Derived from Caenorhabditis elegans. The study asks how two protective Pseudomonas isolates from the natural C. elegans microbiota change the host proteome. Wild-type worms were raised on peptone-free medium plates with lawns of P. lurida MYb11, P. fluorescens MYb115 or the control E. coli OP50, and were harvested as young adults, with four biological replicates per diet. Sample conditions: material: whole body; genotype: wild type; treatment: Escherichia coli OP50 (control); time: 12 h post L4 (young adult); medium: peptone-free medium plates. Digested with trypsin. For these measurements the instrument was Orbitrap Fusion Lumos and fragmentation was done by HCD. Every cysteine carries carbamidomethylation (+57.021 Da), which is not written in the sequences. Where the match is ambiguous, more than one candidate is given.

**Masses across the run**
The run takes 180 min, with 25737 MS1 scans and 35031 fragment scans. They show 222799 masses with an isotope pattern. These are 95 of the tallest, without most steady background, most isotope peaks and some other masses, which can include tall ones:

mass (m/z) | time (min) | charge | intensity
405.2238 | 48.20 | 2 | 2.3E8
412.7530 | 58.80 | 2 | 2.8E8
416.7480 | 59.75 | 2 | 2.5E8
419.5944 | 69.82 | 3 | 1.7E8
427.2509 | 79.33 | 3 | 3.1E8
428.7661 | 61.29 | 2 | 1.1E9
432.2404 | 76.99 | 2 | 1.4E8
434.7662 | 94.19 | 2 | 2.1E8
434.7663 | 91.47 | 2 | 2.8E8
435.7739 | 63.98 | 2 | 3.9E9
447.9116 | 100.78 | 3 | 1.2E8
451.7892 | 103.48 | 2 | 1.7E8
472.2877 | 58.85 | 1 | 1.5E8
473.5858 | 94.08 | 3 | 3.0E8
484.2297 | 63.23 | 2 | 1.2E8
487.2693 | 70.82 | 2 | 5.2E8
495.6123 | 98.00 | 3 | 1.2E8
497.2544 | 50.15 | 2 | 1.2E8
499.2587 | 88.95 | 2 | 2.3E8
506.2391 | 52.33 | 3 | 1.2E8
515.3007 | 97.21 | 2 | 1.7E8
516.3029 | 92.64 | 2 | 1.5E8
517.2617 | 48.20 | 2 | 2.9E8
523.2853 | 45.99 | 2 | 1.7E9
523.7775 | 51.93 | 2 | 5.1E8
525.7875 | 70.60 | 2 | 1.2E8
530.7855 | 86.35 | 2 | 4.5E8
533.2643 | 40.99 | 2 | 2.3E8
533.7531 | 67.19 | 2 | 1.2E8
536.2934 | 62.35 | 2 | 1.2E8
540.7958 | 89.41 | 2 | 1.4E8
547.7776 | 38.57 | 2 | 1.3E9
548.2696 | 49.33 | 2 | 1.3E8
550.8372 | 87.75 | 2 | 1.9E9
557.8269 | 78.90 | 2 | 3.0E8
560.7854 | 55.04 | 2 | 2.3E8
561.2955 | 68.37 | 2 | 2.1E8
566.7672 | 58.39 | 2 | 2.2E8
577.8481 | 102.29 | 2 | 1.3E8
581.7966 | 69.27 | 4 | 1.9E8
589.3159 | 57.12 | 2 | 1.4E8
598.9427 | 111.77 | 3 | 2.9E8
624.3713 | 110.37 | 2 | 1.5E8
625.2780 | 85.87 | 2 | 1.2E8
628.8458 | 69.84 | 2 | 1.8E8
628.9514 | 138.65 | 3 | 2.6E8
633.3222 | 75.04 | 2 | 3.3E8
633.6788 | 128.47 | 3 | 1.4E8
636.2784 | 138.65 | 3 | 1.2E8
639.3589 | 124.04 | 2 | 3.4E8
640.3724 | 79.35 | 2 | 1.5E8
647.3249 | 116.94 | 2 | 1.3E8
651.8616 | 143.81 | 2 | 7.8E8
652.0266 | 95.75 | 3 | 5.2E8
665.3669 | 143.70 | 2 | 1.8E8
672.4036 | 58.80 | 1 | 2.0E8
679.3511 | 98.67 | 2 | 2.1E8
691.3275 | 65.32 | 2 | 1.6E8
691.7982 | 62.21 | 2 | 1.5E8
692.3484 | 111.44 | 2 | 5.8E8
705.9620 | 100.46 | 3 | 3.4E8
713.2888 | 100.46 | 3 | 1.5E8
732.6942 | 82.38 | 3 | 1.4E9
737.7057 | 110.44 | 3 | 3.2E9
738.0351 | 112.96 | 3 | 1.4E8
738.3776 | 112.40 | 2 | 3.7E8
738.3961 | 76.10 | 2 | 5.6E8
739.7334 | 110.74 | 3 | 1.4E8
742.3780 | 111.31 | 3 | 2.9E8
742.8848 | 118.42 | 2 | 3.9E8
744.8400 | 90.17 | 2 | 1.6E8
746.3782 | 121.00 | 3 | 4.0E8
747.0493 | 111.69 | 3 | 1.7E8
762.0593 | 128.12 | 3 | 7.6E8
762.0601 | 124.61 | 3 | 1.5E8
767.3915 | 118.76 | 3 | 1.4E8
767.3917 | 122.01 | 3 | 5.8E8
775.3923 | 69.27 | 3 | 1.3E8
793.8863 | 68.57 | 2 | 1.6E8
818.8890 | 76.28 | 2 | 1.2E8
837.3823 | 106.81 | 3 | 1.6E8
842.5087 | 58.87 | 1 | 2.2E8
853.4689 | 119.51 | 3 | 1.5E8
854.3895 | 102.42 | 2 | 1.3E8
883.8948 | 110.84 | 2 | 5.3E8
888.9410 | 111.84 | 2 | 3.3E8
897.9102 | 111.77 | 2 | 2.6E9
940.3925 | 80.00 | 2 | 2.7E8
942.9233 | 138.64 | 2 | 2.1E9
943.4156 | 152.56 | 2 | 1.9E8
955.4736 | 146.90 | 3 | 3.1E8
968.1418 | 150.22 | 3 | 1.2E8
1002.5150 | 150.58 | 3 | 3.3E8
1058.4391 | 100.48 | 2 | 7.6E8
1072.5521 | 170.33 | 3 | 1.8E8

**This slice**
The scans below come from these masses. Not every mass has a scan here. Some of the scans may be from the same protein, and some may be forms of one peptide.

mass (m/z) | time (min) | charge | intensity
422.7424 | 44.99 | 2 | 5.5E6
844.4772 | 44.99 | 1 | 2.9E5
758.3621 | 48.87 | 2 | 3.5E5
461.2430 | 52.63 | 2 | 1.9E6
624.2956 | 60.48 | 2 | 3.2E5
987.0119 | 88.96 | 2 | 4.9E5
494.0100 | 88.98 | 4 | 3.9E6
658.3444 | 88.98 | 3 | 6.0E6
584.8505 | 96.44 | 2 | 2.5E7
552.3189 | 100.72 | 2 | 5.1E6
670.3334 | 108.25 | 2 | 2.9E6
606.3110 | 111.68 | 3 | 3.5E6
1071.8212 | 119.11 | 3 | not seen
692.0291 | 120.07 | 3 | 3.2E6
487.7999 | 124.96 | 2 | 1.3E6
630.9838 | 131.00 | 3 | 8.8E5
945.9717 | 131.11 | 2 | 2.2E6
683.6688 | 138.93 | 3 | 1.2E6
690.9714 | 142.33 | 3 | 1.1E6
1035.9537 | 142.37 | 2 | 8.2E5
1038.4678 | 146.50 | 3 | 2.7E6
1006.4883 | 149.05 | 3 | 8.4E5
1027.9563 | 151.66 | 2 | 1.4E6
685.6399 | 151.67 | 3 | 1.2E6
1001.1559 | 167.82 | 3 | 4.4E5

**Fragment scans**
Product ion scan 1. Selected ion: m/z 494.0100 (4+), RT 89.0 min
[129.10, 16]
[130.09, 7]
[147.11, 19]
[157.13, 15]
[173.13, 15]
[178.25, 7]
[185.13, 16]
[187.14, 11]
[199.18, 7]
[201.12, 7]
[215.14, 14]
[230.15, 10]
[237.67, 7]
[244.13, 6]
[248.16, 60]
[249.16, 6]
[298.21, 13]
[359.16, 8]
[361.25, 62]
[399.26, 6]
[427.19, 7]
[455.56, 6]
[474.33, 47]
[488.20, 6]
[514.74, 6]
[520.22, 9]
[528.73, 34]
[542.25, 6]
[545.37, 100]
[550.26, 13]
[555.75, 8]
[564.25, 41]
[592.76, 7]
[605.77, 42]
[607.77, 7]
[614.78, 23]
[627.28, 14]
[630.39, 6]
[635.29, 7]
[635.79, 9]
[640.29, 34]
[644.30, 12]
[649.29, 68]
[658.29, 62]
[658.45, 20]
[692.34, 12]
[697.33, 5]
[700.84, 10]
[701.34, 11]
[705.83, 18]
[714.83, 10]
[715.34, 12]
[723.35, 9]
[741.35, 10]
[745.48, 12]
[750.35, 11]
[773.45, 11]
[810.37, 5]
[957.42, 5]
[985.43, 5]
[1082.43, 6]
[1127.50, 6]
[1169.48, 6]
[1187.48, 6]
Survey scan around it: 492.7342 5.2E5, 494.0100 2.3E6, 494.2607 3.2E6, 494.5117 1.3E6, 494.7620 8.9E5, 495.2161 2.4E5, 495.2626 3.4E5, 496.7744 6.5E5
Candidate: KDDEPERDAATSLAIITK (99%)
Source protein: DAF-16/FOXO Controlled, germline Tumor affecting (dct-16, Q9XX57)
What each peak is:
129.10 → y(1)-H2O
130.09 → y(1)-NH3
147.11 → y(1)
157.13 → internal-LA-CO
173.13 → internal-SL-CO
185.13 → internal-LA
187.14 → internal-IT-CO
201.12 → internal-SL
215.14 → internal-IT
230.15 → y(2)-H2O
237.67 → y(4)(2+)
244.13 → b(2)
248.16 → y(2)
298.21 → internal-LAI
359.16 → b(3)
361.25 → y(3)
399.26 → internal-AIIT
427.19 → b(7)-NH3(2+)
474.33 → y(4)
488.20 → b(4)
520.22 → b(9)-NH3(2+)
528.73 → b(9)(2+)
545.37 → y(5)
564.25 → b(10)(2+)
605.77 → b(11)-H2O(2+)
614.78 → b(11)(2+)
649.29 → b(12)-H2O(2+)
658.29 → b(12)(2+)
658.45 → y(6)
705.83 → b(13)-H2O(2+)
714.83 → b(13)(2+)
715.34 → b(13)(2+) isotope
741.35 → b(14)-H2O(2+)
745.48 → y(7)
750.35 → b(14)(2+)
957.42 → a(8)
985.43 → b(8)
1127.50 → b(10)

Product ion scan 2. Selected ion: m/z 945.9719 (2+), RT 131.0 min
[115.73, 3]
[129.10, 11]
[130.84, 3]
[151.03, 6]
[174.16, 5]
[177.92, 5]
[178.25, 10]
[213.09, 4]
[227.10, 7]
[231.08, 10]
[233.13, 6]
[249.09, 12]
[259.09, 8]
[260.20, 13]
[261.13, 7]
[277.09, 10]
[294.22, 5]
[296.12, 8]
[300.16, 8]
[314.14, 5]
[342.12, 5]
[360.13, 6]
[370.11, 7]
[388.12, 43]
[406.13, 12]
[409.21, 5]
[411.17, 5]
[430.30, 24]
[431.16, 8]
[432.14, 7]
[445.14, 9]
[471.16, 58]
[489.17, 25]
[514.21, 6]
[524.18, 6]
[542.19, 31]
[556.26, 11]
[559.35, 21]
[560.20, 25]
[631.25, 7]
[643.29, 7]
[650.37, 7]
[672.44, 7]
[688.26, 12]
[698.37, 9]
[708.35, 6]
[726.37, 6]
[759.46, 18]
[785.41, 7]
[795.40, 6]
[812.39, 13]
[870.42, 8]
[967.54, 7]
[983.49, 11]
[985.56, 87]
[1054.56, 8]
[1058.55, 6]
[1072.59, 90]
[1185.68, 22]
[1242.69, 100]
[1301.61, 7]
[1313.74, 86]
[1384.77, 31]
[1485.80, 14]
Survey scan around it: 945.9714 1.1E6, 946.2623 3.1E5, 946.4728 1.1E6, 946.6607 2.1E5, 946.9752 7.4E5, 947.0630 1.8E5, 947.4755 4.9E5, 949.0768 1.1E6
Candidate: EEM[Oxidation]TAAGLSPESIEGILK (99%)
Source protein: DAF-16/FOXO Controlled, germline Tumor affecting (dct-16, Q9XX57)
What each peak is:
129.10 → y(1)-H2O
227.10 → internal-PE
231.08 → internal-M[Oxidation]T-H2O
249.09 → internal-M[Oxidation]T
259.09 → b(2)
260.20 → y(2)
277.09 → internal-EM[Oxidation]
296.12 → internal-SPE-H2O
300.16 → internal-IEG
314.14 → internal-SPE
388.12 → b(3)-H2O
406.13 → b(3)
430.30 → y(4)
489.17 → b(4)-H2O
556.26 → internal-PESIE
559.35 → y(5)
560.20 → b(5)-H2O
672.44 → y(6)
688.26 → b(7)-H2O
759.46 → y(7)
967.54 → y(9)-H2O
985.56 → y(9)
1072.59 → y(10)
1185.68 → y(11)
1242.69 → y(12)
1313.74 → y(13)
1384.77 → y(14)

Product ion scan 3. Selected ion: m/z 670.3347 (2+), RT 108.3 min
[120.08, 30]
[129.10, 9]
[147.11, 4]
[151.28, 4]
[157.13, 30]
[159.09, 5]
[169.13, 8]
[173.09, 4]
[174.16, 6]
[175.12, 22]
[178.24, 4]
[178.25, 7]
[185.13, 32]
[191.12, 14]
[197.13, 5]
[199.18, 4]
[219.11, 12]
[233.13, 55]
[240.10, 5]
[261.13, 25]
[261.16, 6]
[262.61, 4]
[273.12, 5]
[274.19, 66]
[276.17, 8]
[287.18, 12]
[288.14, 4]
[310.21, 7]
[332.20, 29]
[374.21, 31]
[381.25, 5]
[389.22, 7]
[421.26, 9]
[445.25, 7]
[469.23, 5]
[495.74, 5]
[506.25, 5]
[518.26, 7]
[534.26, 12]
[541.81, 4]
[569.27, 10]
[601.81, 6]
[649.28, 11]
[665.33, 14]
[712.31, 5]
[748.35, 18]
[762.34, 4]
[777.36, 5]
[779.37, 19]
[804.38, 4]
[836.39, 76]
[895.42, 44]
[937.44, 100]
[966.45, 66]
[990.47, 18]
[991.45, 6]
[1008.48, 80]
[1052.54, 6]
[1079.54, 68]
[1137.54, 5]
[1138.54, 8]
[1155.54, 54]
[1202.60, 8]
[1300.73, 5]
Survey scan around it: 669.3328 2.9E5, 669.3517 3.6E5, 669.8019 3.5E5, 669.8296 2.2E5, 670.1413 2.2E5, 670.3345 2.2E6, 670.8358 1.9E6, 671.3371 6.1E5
Candidate: M[Oxidation]ILAFVDEETR (99%)
Source protein: Calsequestrin (csq-1, Q20203)
What each peak is:
120.08 → imm. F
175.12 → y(1)
197.13 → b(2)-CH4SO
233.13 → a(2)
261.13 → b(2)
276.17 → y(2)
310.21 → b(3)-CH4SO
332.20 → internal-LAF
374.21 → b(3)
381.25 → b(4)-CH4SO
445.25 → b(4)
534.26 → y(4)
649.28 → y(5)
748.35 → y(6)
895.42 → y(7)
966.45 → y(8)
1079.54 → y(9)

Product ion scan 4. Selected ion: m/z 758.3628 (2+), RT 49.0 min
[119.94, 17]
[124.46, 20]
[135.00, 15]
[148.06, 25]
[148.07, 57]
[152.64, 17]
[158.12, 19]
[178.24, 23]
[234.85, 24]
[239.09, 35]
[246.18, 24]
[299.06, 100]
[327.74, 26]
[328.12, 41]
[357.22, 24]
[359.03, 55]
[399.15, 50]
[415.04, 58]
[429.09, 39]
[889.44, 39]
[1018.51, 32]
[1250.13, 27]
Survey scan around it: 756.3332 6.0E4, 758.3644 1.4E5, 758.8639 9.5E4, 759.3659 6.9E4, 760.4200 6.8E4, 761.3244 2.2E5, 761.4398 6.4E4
Candidate: [Gln->pyro-Glu]-QSEAVEEEKQEVK (80%)
Source protein: Putative RNA polymerase II transcriptional coactivator (T13F2.2, Q94045), if the peptide is right
What each peak is:
246.18 → y(2)
328.12 → b(3)
357.22 → y(3)-H2O
399.15 → b(4)
1018.51 → y(8)

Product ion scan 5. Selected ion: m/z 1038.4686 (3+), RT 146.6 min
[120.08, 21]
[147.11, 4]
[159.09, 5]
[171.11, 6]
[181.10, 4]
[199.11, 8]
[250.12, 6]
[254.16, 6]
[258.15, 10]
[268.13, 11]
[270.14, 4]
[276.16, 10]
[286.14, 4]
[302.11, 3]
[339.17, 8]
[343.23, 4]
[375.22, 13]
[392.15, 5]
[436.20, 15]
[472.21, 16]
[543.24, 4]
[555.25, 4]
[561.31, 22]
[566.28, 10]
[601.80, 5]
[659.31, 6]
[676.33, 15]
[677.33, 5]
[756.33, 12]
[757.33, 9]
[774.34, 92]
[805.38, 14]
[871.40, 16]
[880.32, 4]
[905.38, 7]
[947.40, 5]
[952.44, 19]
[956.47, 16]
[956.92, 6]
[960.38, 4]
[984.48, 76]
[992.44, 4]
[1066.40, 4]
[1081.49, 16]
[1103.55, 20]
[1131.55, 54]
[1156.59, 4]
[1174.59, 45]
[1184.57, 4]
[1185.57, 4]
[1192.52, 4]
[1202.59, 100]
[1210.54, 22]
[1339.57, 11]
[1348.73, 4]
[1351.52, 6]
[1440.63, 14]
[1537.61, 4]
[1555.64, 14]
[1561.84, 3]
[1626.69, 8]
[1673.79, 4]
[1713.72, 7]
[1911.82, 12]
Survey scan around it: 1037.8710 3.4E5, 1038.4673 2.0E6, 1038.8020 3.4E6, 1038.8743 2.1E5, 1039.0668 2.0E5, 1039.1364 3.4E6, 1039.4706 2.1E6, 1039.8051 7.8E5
Candidate: RPFEEDPLFAPTSADTEEEFEDWVEK (99%)
Source protein: Calsequestrin (csq-1, Q20203)
What each peak is:
120.08 → imm. F
147.11 → y(1)
159.09 → imm. W
171.11 → internal-PT-CO
181.10 → internal-PT-H2O
199.11 → internal-PT
254.16 → b(2)
258.15 → y(2)-H2O
268.13 → internal-PTS-H2O
270.14 → internal-APT
276.16 → y(2)
286.14 → internal-PTS
302.11 → internal-DW
375.22 → y(3)
392.15 → internal-FED
436.20 → b(7)(2+)
472.21 → internal-PTSAD
561.31 → y(4)
566.28 → b(9)(2+)
601.80 → b(10)(2+)
659.31 → b(5)
676.33 → y(5)
756.33 → b(6)-H2O
757.33 → b(6)-NH3
774.34 → b(6)
805.38 → y(6)
871.40 → b(7)
947.40 → y(16)-H2O(2+)
952.44 → y(7)
984.48 → b(8)
1081.49 → y(8)
1103.55 → a(9)
1131.55 → b(9)
1174.59 → a(10)
1184.57 → b(10)-H2O
1185.57 → b(10)-NH3
1192.52 → y(9)-H2O
1202.59 → b(10)
1210.54 → y(9)
1339.57 → y(10)
1440.63 → y(11)
1555.64 → y(12)
1626.69 → y(13)
1673.79 → b(15)
1713.72 → y(14)
1911.82 → y(16)

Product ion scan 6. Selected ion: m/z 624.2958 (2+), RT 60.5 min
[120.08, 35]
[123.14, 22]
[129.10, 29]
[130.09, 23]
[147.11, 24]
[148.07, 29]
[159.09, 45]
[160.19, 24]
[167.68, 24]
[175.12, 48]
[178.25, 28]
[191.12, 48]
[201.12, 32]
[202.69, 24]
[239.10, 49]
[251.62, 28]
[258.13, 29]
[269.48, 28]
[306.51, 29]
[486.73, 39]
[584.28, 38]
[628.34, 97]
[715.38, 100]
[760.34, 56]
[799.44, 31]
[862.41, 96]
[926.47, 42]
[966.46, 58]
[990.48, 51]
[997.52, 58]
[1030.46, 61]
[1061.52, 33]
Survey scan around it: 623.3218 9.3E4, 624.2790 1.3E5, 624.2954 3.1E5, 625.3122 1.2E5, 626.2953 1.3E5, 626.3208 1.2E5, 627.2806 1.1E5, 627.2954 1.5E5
Candidate: WAQM[Oxidation]SPLNER (99%)
Source protein: Probable acyl-coenzyme A oxidase acox-1.5 (acox-1.5, P34355)
What each peak is:
159.09 → imm. W
175.12 → y(1)
258.13 → b(2)
486.73 → y(8)-H2O(2+)
628.34 → y(5)
715.38 → y(6)
862.41 → y(7)
926.47 → y(8)-CH4SO
990.48 → y(8)
997.52 → y(9)-CH4SO
1061.52 → y(9)

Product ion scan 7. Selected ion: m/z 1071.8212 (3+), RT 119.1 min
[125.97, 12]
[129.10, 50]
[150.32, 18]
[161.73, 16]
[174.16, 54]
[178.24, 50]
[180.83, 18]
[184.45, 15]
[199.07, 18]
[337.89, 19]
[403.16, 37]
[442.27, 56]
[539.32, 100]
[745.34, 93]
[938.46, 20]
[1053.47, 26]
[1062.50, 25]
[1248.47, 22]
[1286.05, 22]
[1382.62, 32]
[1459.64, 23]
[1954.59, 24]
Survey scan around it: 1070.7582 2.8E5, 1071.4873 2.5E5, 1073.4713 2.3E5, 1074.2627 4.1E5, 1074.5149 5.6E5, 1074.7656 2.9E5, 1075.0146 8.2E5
Candidate: KDDDSALPASAPVDLQEDDDDDTPFPPPTK picked at isotope +2 (60%)
Source protein: Innexin-5 (inx-5, Q23027), if the peptide is right
What each peak is:
129.10 → y(1)-H2O
442.27 → y(4)
539.32 → y(5)
745.34 → b(7)
1459.64 → y(13)

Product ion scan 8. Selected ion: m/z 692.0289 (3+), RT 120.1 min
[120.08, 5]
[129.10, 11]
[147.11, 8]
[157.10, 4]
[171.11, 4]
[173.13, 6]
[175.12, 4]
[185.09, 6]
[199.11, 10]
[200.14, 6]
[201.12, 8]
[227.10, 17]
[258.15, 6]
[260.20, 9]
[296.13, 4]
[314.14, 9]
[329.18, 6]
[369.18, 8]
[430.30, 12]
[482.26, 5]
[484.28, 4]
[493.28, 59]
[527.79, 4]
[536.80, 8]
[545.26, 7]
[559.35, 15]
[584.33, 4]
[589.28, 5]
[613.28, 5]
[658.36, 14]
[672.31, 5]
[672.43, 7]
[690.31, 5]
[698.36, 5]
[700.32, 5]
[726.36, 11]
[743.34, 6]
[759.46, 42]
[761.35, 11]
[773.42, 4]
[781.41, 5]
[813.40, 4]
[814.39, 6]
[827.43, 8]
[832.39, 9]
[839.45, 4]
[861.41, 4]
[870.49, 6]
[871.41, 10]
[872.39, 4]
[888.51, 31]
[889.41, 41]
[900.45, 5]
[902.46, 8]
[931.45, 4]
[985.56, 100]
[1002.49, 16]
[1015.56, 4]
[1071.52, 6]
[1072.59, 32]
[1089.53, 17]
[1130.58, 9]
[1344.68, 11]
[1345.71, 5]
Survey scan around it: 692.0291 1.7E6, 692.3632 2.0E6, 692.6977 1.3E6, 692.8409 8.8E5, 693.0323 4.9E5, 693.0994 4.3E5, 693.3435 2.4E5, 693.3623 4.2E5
Relative to scan 2, this peptide measures about 183.14 Da heavier. Recurring here: that scan's y(2), y(4), y(5), y(6), y(7), y(9) and y(10).
Candidate: AKEEMTAAGLSPESIEGILK (99%)
Source protein: DAF-16/FOXO Controlled, germline Tumor affecting (dct-16, Q9XX57)
What each peak is:
129.10 → y(1)-H2O
147.11 → y(1)
157.10 → internal-SP-CO
171.11 → internal-GL
173.13 → internal-LS-CO
185.09 → internal-SP
199.11 → internal-PE-CO
200.14 → b(2)
201.12 → internal-LS
227.10 → internal-PE
258.15 → internal-KE
260.20 → y(2)
296.13 → internal-SPE-H2O
314.14 → internal-SPE
329.18 → b(3)
430.30 → y(4)
484.28 → y(9)-H2O(2+)
493.28 → y(9)(2+)
527.79 → y(10)-H2O(2+)
536.80 → y(10)(2+)
545.26 → b(11)(2+)
559.35 → y(5)
584.33 → y(11)-H2O(2+)
613.28 → internal-PESIEG
672.31 → b(6)-H2O
672.43 → y(6)
690.31 → b(6)
743.34 → b(7)-H2O
759.46 → y(7)
761.35 → b(7)
832.39 → b(8)
861.41 → a(9)
870.49 → y(8)-H2O
871.41 → b(9)-H2O
872.39 → b(9)-NH3
888.51 → y(8)
889.41 → b(9)
985.56 → y(9)
1002.49 → b(10)
1071.52 → b(11)-H2O
1072.59 → y(10)
1089.53 → b(11)

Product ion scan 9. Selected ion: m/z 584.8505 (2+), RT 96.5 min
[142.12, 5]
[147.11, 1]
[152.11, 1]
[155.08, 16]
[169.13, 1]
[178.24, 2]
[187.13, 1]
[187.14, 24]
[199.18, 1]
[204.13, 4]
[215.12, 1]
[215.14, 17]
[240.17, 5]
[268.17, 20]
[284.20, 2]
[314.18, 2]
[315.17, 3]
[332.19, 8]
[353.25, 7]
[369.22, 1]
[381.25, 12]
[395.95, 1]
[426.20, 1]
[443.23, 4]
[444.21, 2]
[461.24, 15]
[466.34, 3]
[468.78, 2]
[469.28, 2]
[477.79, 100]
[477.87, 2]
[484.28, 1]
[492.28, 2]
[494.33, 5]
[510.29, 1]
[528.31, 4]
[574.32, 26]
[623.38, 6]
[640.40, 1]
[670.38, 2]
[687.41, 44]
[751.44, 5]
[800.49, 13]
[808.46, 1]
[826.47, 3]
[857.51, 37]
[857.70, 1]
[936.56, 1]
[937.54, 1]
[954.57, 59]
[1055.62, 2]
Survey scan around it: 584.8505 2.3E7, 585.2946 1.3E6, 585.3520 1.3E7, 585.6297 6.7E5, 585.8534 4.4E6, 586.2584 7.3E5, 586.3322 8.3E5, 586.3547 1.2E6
Candidate: ITPGILLEQGK (99%)
Source protein: Probable citrate synthase, mitochondrial (cts-1, P34575)
What each peak is:
147.11 → y(1)
155.08 → internal-PG
187.14 → a(2)
204.13 → y(2)
215.14 → b(2)
268.17 → internal-PGI
284.20 → a(3)
314.18 → y(3)-H2O
315.17 → y(3)-NH3
332.19 → y(3)
369.22 → b(4)
381.25 → internal-PGIL
443.23 → y(4)-H2O
444.21 → y(4)-NH3
461.24 → y(4)
468.78 → y(9)-H2O(2+)
469.28 → y(9)-NH3(2+)
477.79 → y(9)(2+)
484.28 → internal-LLEQ
494.33 → internal-PGILL
528.31 → y(10)(2+)
574.32 → y(5)
623.38 → internal-PGILLE
670.38 → y(6)-NH3
687.41 → y(6)
800.49 → y(7)
857.51 → y(8)
936.56 → y(9)-H2O
937.54 → y(9)-NH3
954.57 → y(9)
1055.62 → y(10)

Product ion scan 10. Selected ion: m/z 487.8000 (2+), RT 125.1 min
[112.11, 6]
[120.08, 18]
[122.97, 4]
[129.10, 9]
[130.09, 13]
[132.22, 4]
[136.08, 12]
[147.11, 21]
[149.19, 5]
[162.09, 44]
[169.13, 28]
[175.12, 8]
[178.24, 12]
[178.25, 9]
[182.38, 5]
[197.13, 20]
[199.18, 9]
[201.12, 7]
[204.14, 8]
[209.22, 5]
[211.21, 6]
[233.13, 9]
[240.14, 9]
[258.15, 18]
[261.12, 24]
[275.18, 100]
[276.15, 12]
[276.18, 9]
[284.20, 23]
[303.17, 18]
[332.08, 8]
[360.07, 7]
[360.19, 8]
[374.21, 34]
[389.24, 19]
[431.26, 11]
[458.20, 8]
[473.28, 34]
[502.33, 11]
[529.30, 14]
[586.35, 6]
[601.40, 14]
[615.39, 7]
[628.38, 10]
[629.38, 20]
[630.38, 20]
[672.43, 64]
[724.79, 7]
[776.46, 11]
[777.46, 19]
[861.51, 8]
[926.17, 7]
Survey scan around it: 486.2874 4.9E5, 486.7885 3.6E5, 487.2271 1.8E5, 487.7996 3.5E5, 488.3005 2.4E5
Candidate: no confident match

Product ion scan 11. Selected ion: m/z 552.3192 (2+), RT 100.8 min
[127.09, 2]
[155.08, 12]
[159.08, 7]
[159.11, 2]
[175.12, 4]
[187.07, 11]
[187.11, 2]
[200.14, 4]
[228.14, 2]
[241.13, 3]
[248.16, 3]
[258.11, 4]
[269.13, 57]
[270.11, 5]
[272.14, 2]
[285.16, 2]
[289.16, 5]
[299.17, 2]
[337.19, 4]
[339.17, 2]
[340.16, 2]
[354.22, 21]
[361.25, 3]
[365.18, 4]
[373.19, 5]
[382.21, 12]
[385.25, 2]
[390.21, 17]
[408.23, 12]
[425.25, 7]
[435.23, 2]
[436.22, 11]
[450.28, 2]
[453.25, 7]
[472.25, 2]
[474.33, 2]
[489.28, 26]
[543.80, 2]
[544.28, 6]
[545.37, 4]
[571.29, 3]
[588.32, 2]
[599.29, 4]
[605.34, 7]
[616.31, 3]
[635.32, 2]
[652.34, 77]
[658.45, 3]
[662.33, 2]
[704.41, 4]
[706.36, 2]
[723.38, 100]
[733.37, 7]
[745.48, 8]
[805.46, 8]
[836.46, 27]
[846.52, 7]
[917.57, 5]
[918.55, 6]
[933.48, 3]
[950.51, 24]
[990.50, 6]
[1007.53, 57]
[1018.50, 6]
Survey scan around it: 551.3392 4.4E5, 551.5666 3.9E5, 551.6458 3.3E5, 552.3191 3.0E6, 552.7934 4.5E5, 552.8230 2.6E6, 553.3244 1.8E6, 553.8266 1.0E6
Compared with scan 1, the neutral mass is about 869.39 Da lighter. Shared peaks include scan 1's y(2), y(3), y(4), y(5), y(6) and y(7). Moved by the same mass: that scan's b(10) to 258.11 (b(3) here).
Candidate: DAATSLAIITK (90%)
Source protein: DAF-16/FOXO Controlled, germline Tumor affecting (dct-16, Q9XX57)
What each peak is:
159.08 → a(2)
187.07 → b(2)
248.16 → y(2)
258.11 → b(3)
361.25 → y(3)
450.28 → y(9)-H2O(2+)
474.33 → y(4)
545.37 → y(5)
658.45 → y(6)
745.48 → y(7)
917.57 → y(9)

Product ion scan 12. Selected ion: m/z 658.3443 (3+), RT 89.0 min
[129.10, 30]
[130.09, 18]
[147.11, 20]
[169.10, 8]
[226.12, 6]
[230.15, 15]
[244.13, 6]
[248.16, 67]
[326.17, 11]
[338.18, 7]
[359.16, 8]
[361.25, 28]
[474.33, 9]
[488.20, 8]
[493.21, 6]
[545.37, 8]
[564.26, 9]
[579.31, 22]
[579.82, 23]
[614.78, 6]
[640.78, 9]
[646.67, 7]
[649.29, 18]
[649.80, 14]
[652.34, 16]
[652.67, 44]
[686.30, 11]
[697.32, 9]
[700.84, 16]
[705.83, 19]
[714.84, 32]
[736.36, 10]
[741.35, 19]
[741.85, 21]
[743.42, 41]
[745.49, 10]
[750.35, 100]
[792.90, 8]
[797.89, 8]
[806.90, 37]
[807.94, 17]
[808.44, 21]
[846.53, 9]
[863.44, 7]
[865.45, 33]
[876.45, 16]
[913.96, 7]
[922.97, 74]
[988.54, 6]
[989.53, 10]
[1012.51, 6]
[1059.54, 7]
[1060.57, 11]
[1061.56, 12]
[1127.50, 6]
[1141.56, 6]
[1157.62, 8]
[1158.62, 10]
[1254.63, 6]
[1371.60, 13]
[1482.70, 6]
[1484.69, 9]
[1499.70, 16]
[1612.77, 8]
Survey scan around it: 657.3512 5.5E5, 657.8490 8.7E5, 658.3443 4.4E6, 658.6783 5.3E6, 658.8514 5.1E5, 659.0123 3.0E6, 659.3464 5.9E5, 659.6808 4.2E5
Same neutral mass as scan 1, at another charge and at about the same time. Shared peaks include that scan's b(13)(2+), b(14)(2+), y(1), y(2), y(3), y(4), y(5) and y(7).
Candidate: KDDEPERDAATSLAIITK (99%)
Source protein: DAF-16/FOXO Controlled, germline Tumor affecting (dct-16, Q9XX57)
What each peak is:
129.10 → y(1)-H2O
130.09 → y(1)-NH3
147.11 → y(1)
226.12 → b(2)-H2O
230.15 → y(2)-H2O
244.13 → b(2)
248.16 → y(2)
359.16 → b(3)
361.25 → y(3)
474.33 → y(4)
488.20 → b(4)
493.21 → b(8)(2+)
545.37 → y(5)
564.26 → b(10)(2+)
614.78 → b(11)(2+)
649.29 → b(12)-H2O(2+)
652.34 → precursor-H2O(3+)
652.67 → precursor-NH3(3+)
705.83 → b(13)-H2O(2+)
714.84 → b(13)(2+)
741.35 → b(14)-H2O(2+)
741.85 → b(14)-NH3(2+)
743.42 → y(14)(2+)
745.49 → y(7)
750.35 → b(14)(2+)
797.89 → b(15)-H2O(2+)
806.90 → b(15)(2+)
807.94 → y(15)(2+)
808.44 → y(15)(2+) isotope
846.53 → y(8)
863.44 → b(16)(2+)
865.45 → y(16)(2+)
913.96 → b(17)(2+)
922.97 → y(17)(2+)
1127.50 → b(10)
1499.70 → b(14)
1612.77 → b(15)

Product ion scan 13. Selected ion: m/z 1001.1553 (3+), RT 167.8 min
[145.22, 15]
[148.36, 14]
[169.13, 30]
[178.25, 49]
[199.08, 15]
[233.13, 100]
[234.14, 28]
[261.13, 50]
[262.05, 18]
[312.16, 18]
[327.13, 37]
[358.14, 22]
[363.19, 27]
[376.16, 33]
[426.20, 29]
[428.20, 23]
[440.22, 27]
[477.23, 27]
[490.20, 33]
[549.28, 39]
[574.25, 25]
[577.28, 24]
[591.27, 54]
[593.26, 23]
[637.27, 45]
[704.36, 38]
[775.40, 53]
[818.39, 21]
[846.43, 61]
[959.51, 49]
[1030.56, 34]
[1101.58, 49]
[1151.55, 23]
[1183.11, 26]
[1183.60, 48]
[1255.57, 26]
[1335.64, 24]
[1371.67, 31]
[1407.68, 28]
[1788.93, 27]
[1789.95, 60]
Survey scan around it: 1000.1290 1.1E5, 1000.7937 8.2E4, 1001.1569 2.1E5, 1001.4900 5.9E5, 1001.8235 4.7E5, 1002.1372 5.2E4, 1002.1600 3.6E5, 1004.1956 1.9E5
Candidate: M[Oxidation]LDNFPDNLHPMAQFIAAIAALNNESK (99%)
Source protein: Probable citrate synthase, mitochondrial (cts-1, P34575)
What each peak is:
233.13 → a(2)
234.14 → y(2)
261.13 → b(2)
327.13 → internal-PDN
358.14 → b(3)-H2O
363.19 → y(3)
376.16 → b(3)
426.20 → b(4)-CH4SO
477.23 → y(4)
490.20 → b(4)
574.25 → y(5)-NH3
591.27 → y(5)
637.27 → b(5)
704.36 → y(6)
775.40 → y(7)
846.43 → y(8)
959.51 → y(9)
1030.56 → y(10)
1101.58 → y(11)
1183.11 → y(22)(2+)
1183.60 → y(22)(2+) isotope
1788.93 → y(17)

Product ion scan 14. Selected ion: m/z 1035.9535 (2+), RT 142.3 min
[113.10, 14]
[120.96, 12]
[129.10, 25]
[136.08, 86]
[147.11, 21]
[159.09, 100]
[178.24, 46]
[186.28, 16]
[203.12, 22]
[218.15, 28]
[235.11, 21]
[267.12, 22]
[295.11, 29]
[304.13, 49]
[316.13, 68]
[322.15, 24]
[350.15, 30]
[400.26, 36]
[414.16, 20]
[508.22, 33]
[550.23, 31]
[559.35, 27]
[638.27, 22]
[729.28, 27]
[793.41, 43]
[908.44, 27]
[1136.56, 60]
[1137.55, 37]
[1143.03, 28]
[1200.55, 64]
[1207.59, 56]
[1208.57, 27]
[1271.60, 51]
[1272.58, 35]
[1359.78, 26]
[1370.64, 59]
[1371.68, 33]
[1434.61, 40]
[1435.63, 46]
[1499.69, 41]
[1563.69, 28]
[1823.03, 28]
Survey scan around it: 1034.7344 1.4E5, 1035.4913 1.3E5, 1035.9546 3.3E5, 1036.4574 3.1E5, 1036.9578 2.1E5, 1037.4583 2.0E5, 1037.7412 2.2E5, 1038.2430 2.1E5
Candidate: ASYWEYAYEDSM[Oxidation]DLLAK (99%)
Source protein: Probable citrate synthase, mitochondrial (cts-1, P34575)
What each peak is:
129.10 → y(1)-H2O
136.08 → imm. Y
147.11 → y(1)
159.09 → imm. W
218.15 → y(2)
304.13 → b(3)-H2O
508.22 → b(4)
550.23 → internal-WEYA
559.35 → y(5)
793.41 → y(7)
908.44 → y(8)
1200.55 → y(10)
1207.59 → y(11)-CH4SO
1271.60 → y(11)
1563.69 → y(13)

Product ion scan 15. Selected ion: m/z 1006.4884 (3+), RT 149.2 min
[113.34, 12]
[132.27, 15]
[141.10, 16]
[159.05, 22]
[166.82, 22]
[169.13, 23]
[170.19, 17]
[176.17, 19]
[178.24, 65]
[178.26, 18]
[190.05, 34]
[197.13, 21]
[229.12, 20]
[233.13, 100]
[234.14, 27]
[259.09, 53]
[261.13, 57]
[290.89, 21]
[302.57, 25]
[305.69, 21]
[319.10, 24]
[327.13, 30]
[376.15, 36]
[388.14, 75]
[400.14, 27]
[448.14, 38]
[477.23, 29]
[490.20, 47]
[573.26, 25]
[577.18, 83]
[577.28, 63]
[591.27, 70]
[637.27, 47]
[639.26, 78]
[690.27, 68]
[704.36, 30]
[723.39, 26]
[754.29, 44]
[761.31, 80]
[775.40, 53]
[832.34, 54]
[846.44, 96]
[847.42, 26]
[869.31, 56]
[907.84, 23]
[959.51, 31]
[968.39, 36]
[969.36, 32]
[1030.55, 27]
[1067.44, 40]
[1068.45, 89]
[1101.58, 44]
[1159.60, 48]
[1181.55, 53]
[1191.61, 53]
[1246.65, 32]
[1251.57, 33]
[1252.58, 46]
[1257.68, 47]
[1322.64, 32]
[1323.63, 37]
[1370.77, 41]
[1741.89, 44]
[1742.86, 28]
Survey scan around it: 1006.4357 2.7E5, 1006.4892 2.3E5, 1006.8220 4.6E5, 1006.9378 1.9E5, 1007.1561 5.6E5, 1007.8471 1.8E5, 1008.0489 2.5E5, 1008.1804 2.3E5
Relative to scan 13, the neutral mass is about 16.00 Da heavier. Recurring here: scan 13's y(4), y(5), y(6), y(7), y(8), y(9), y(10) and y(11).
Candidate: M[Oxidation]LDNFPDNLHPM[Oxidation]AQFIAAIAALNNESK (99%)
Source protein: Probable citrate synthase, mitochondrial (cts-1, P34575)
What each peak is:
197.13 → b(2)-CH4SO
233.13 → a(2)
234.14 → y(2)
261.13 → b(2)
327.13 → internal-PDN
376.15 → b(3)
477.23 → y(4)
490.20 → b(4)
573.26 → y(5)-H2O
577.28 → internal-PDNLH
591.27 → y(5)
637.27 → b(5)
704.36 → y(6)
775.40 → y(7)
846.44 → y(8)
959.51 → y(9)
1030.55 → y(10)
1101.58 → y(11)

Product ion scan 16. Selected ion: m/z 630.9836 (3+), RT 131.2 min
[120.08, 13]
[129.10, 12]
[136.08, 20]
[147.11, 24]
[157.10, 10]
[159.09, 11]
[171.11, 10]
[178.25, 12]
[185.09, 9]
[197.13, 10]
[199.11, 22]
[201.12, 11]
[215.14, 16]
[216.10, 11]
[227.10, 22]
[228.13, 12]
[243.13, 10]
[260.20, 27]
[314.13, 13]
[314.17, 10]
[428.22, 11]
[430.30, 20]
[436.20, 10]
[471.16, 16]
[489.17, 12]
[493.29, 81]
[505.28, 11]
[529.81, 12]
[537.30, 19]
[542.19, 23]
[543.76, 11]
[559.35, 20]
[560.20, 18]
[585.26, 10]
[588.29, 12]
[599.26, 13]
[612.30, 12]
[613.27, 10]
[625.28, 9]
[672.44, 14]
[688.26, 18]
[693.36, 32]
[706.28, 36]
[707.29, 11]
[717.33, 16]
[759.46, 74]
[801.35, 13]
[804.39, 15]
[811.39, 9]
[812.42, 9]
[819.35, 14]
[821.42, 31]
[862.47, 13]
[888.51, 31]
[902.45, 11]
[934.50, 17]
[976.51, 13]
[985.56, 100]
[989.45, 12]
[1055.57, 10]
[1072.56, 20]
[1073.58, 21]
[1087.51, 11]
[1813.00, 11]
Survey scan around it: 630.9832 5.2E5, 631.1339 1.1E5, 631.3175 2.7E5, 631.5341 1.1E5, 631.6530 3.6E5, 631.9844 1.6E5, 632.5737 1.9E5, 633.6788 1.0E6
Same neutral mass as scan 2, at another charge and at about the same time. Recurring here: that scan's y(2), y(4), y(5), y(6), y(7) and y(9).
Candidate: EEM[Oxidation]TAAGLSPESIEGILK (99%)
Source protein: DAF-16/FOXO Controlled, germline Tumor affecting (dct-16, Q9XX57)
What each peak is:
129.10 → y(1)-H2O
147.11 → y(1)
157.10 → internal-SP-CO
171.11 → internal-GL
185.09 → internal-SP
199.11 → internal-PE-CO
201.12 → internal-LS
215.14 → internal-IE-CO
227.10 → internal-PE
243.13 → internal-IE
260.20 → y(2)
314.13 → internal-SPE
430.30 → y(4)
489.17 → b(4)-H2O
493.29 → y(9)(2+)
559.35 → y(5)
560.20 → b(5)-H2O
672.44 → y(6)
688.26 → b(7)-H2O
706.28 → b(7)
759.46 → y(7)
801.35 → b(8)-H2O
819.35 → b(8)
888.51 → y(8)
985.56 → y(9)
1055.57 → y(10)-NH3

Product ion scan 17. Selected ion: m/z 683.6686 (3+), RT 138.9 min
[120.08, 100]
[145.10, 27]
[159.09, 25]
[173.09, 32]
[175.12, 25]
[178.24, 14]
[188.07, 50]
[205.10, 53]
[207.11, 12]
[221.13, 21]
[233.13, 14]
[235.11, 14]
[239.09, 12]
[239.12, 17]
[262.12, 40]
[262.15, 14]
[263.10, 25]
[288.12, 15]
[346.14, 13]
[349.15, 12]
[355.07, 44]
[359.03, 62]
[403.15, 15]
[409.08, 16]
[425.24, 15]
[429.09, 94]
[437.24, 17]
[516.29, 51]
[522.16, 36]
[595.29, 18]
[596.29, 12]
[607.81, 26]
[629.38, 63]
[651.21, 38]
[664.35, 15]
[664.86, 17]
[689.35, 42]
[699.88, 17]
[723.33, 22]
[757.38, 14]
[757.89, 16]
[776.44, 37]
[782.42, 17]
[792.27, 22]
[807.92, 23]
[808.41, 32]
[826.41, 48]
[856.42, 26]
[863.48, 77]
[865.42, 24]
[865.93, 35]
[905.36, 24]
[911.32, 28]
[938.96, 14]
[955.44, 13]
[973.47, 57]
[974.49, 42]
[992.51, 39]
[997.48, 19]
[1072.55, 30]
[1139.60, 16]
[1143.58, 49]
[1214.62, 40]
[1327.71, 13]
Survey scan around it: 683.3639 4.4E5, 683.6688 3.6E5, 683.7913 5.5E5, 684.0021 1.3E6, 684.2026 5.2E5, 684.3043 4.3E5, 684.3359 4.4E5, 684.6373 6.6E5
Candidate: ATFDTDALAAVFHGGEDALK (99%)
Source protein: Probable acyl-coenzyme A oxidase acox-1.5 (acox-1.5, P34355)
What each peak is:
120.08 → imm. F
145.10 → a(2)
173.09 → b(2)
288.12 → internal-TDA
403.15 → internal-DTDA
607.81 → y(12)(2+)
664.35 → y(13)(2+)
664.86 → y(13)(2+) isotope
689.35 → y(7)
699.88 → y(14)(2+)
757.38 → y(15)(2+)
807.92 → y(16)(2+)
826.41 → y(8)
856.42 → y(17)-H2O(2+)
865.42 → y(17)(2+)
865.93 → y(17)(2+) isotope
938.96 → y(18)(2+)
973.47 → y(9)
1072.55 → y(10)
1143.58 → y(11)
1214.62 → y(12)
1327.71 → y(13)

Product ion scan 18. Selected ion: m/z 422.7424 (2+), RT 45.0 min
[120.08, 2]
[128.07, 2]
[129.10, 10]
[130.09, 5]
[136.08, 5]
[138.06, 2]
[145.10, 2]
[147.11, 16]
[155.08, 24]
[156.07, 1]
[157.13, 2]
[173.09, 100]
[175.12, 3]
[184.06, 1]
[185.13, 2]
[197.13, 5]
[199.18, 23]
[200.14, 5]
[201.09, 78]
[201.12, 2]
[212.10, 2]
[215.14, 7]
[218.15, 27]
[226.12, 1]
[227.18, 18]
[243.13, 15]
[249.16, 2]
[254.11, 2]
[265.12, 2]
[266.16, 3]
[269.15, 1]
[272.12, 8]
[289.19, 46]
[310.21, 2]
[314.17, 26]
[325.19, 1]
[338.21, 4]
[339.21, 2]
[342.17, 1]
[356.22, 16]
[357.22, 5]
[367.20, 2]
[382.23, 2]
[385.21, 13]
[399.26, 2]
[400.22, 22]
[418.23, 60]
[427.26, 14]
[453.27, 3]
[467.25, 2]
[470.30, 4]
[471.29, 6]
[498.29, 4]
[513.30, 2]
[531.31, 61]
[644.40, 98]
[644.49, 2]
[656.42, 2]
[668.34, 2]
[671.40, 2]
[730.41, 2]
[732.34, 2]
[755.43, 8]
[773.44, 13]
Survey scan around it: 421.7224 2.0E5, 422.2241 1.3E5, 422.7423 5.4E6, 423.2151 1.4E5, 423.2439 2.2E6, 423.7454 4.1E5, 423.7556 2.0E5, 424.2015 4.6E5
Candidate: AELIEAAK (99%)
Source protein: DAF-16/FOXO Controlled, germline Tumor affecting (dct-16, Q9XX57)
What each peak is:
129.10 → y(1)-H2O
130.09 → y(1)-NH3
147.11 → y(1)
173.09 → a(2)
199.18 → internal-LI-CO
200.14 → y(2)-H2O
201.09 → b(2)
201.12 → y(2)-NH3
215.14 → internal-EL-CO
218.15 → y(2)
227.18 → internal-LI
243.13 → internal-EL
254.11 → internal-EAA-H2O
266.16 → y(5)(2+)
272.12 → internal-EAA
289.19 → y(3)
314.17 → b(3)
338.21 → internal-ELI-H2O
356.22 → internal-ELI
385.21 → internal-IEAA
399.26 → a(4)
400.22 → y(4)-H2O
418.23 → y(4)
427.26 → b(4)
513.30 → y(5)-H2O
531.31 → y(5)
644.40 → y(6)
755.43 → y(7)-H2O
773.44 → y(7)

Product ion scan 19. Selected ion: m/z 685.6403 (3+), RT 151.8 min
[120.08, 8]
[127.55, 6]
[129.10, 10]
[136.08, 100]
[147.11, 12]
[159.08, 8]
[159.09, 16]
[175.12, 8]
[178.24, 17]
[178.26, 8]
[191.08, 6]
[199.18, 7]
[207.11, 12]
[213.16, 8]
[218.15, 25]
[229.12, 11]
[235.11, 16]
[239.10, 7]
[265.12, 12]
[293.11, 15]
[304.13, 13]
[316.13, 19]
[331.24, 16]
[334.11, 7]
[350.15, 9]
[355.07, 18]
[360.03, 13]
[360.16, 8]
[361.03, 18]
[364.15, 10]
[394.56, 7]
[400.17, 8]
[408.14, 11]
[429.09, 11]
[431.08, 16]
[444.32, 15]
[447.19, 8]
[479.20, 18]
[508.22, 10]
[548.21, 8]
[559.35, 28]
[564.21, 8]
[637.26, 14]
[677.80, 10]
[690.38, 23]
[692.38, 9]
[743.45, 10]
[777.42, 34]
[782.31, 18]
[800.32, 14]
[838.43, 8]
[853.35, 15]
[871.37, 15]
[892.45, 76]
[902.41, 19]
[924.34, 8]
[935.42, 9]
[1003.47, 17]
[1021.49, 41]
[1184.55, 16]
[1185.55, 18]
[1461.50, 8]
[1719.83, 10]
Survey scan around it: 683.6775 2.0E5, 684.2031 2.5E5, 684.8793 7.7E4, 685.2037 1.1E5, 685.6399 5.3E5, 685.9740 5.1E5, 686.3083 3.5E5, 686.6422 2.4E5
Against scan 14, the neutral mass is about 15.99 Da lighter. Recurring here: that scan's b(4), y(1), y(2) and y(5). Moved by the same mass: that scan's y(7) to 777.42, y(8) to 892.45, y(10) to 1184.55.
Candidate: ASYWEYAYEDSMDLLAK (99%)
Source protein: Probable citrate synthase, mitochondrial (cts-1, P34575)
What each peak is:
129.10 → y(1)-H2O
136.08 → imm. Y
147.11 → y(1)
159.08 → b(2)
159.09 → imm. W
207.11 → internal-YA-CO
218.15 → y(2)
229.12 → internal-DL
235.11 → internal-YA
265.12 → internal-EY-CO
293.11 → internal-EY
304.13 → b(3)-H2O
316.13 → internal-WE
331.24 → y(3)
334.11 → internal-DSM
360.16 → internal-MDL
364.15 → internal-EYA
408.14 → internal-YED
444.32 → y(4)
447.19 → internal-SMDL
479.20 → internal-YWE
508.22 → b(4)
559.35 → y(5)
637.26 → b(5)
690.38 → y(6)
777.42 → y(7)
782.31 → b(6)-H2O
800.32 → b(6)
853.35 → b(7)-H2O
871.37 → b(7)
892.45 → y(8)
1003.47 → y(9)-H2O
1021.49 → y(9)
1184.55 → y(10)
1185.55 → y(10) isotope

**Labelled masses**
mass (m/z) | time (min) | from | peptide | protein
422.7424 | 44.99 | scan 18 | AELIEAAK | dct-16
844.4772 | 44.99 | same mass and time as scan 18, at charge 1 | AELIEAAK | dct-16
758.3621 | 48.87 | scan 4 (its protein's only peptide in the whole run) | [Gln->pyro-Glu]-QSEAVEEEKQEVK (uncertain) | T13F2.2, if the peptide is right (rests on one peptide)
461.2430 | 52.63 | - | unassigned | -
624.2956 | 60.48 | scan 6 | WAQM[Oxidation]SPLNER | acox-1.5
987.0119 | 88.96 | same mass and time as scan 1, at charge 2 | KDDEPERDAATSLAIITK | dct-16
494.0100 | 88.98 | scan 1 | KDDEPERDAATSLAIITK | dct-16
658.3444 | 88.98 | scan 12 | KDDEPERDAATSLAIITK | dct-16
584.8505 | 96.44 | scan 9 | ITPGILLEQGK | cts-1
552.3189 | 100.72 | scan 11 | DAATSLAIITK | dct-16
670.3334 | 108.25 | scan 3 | M[Oxidation]ILAFVDEETR | csq-1
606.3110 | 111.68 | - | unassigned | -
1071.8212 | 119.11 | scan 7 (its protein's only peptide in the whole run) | KDDDSALPASAPVDLQEDDDDDTPFPPPTK picked at isotope +2 (uncertain) | inx-5, if the peptide is right (rests on one peptide)
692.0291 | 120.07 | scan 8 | AKEEMTAAGLSPESIEGILK | dct-16
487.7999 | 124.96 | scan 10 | unassigned | -
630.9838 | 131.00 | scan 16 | EEM[Oxidation]TAAGLSPESIEGILK | dct-16
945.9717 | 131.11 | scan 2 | EEM[Oxidation]TAAGLSPESIEGILK | dct-16
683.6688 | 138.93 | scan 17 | ATFDTDALAAVFHGGEDALK | acox-1.5
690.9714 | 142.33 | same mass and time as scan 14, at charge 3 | ASYWEYAYEDSM[Oxidation]DLLAK | cts-1
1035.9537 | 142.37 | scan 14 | ASYWEYAYEDSM[Oxidation]DLLAK | cts-1
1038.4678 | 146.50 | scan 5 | RPFEEDPLFAPTSADTEEEFEDWVEK | csq-1
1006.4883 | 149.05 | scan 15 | M[Oxidation]LDNFPDNLHPM[Oxidation]AQFIAAIAALNNESK | cts-1
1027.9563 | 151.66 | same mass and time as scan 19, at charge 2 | ASYWEYAYEDSMDLLAK | cts-1
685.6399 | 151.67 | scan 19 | ASYWEYAYEDSMDLLAK | cts-1
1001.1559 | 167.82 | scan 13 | M[Oxidation]LDNFPDNLHPMAQFIAAIAALNNESK | cts-1

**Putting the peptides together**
- Scans 1, 2, 8, 11, 12, 16 and 18: 5 peptides of DAF-16/FOXO Controlled, germline Tumor affecting (dct-16, Q9XX57). These scans cover residues 8-27, 35-52 and 81-88 of its 90 residues.
- Scans 3 and 5: 2 peptides of Calsequestrin (csq-1, Q20203). These scans cover residues 227-252 and 279-289 of its 417 residues.
- Scans 6 and 17: 2 peptides of Probable acyl-coenzyme A oxidase acox-1.5 (acox-1.5, P34355). These scans cover residues 22-41 and 634-643 of its 659 residues.
- Scans 9, 13, 14, 15 and 19: 3 peptides of Probable citrate synthase, mitochondrial (cts-1, P34575). These scans cover residues 156-182, 194-210 and 385-395 of its 468 residues.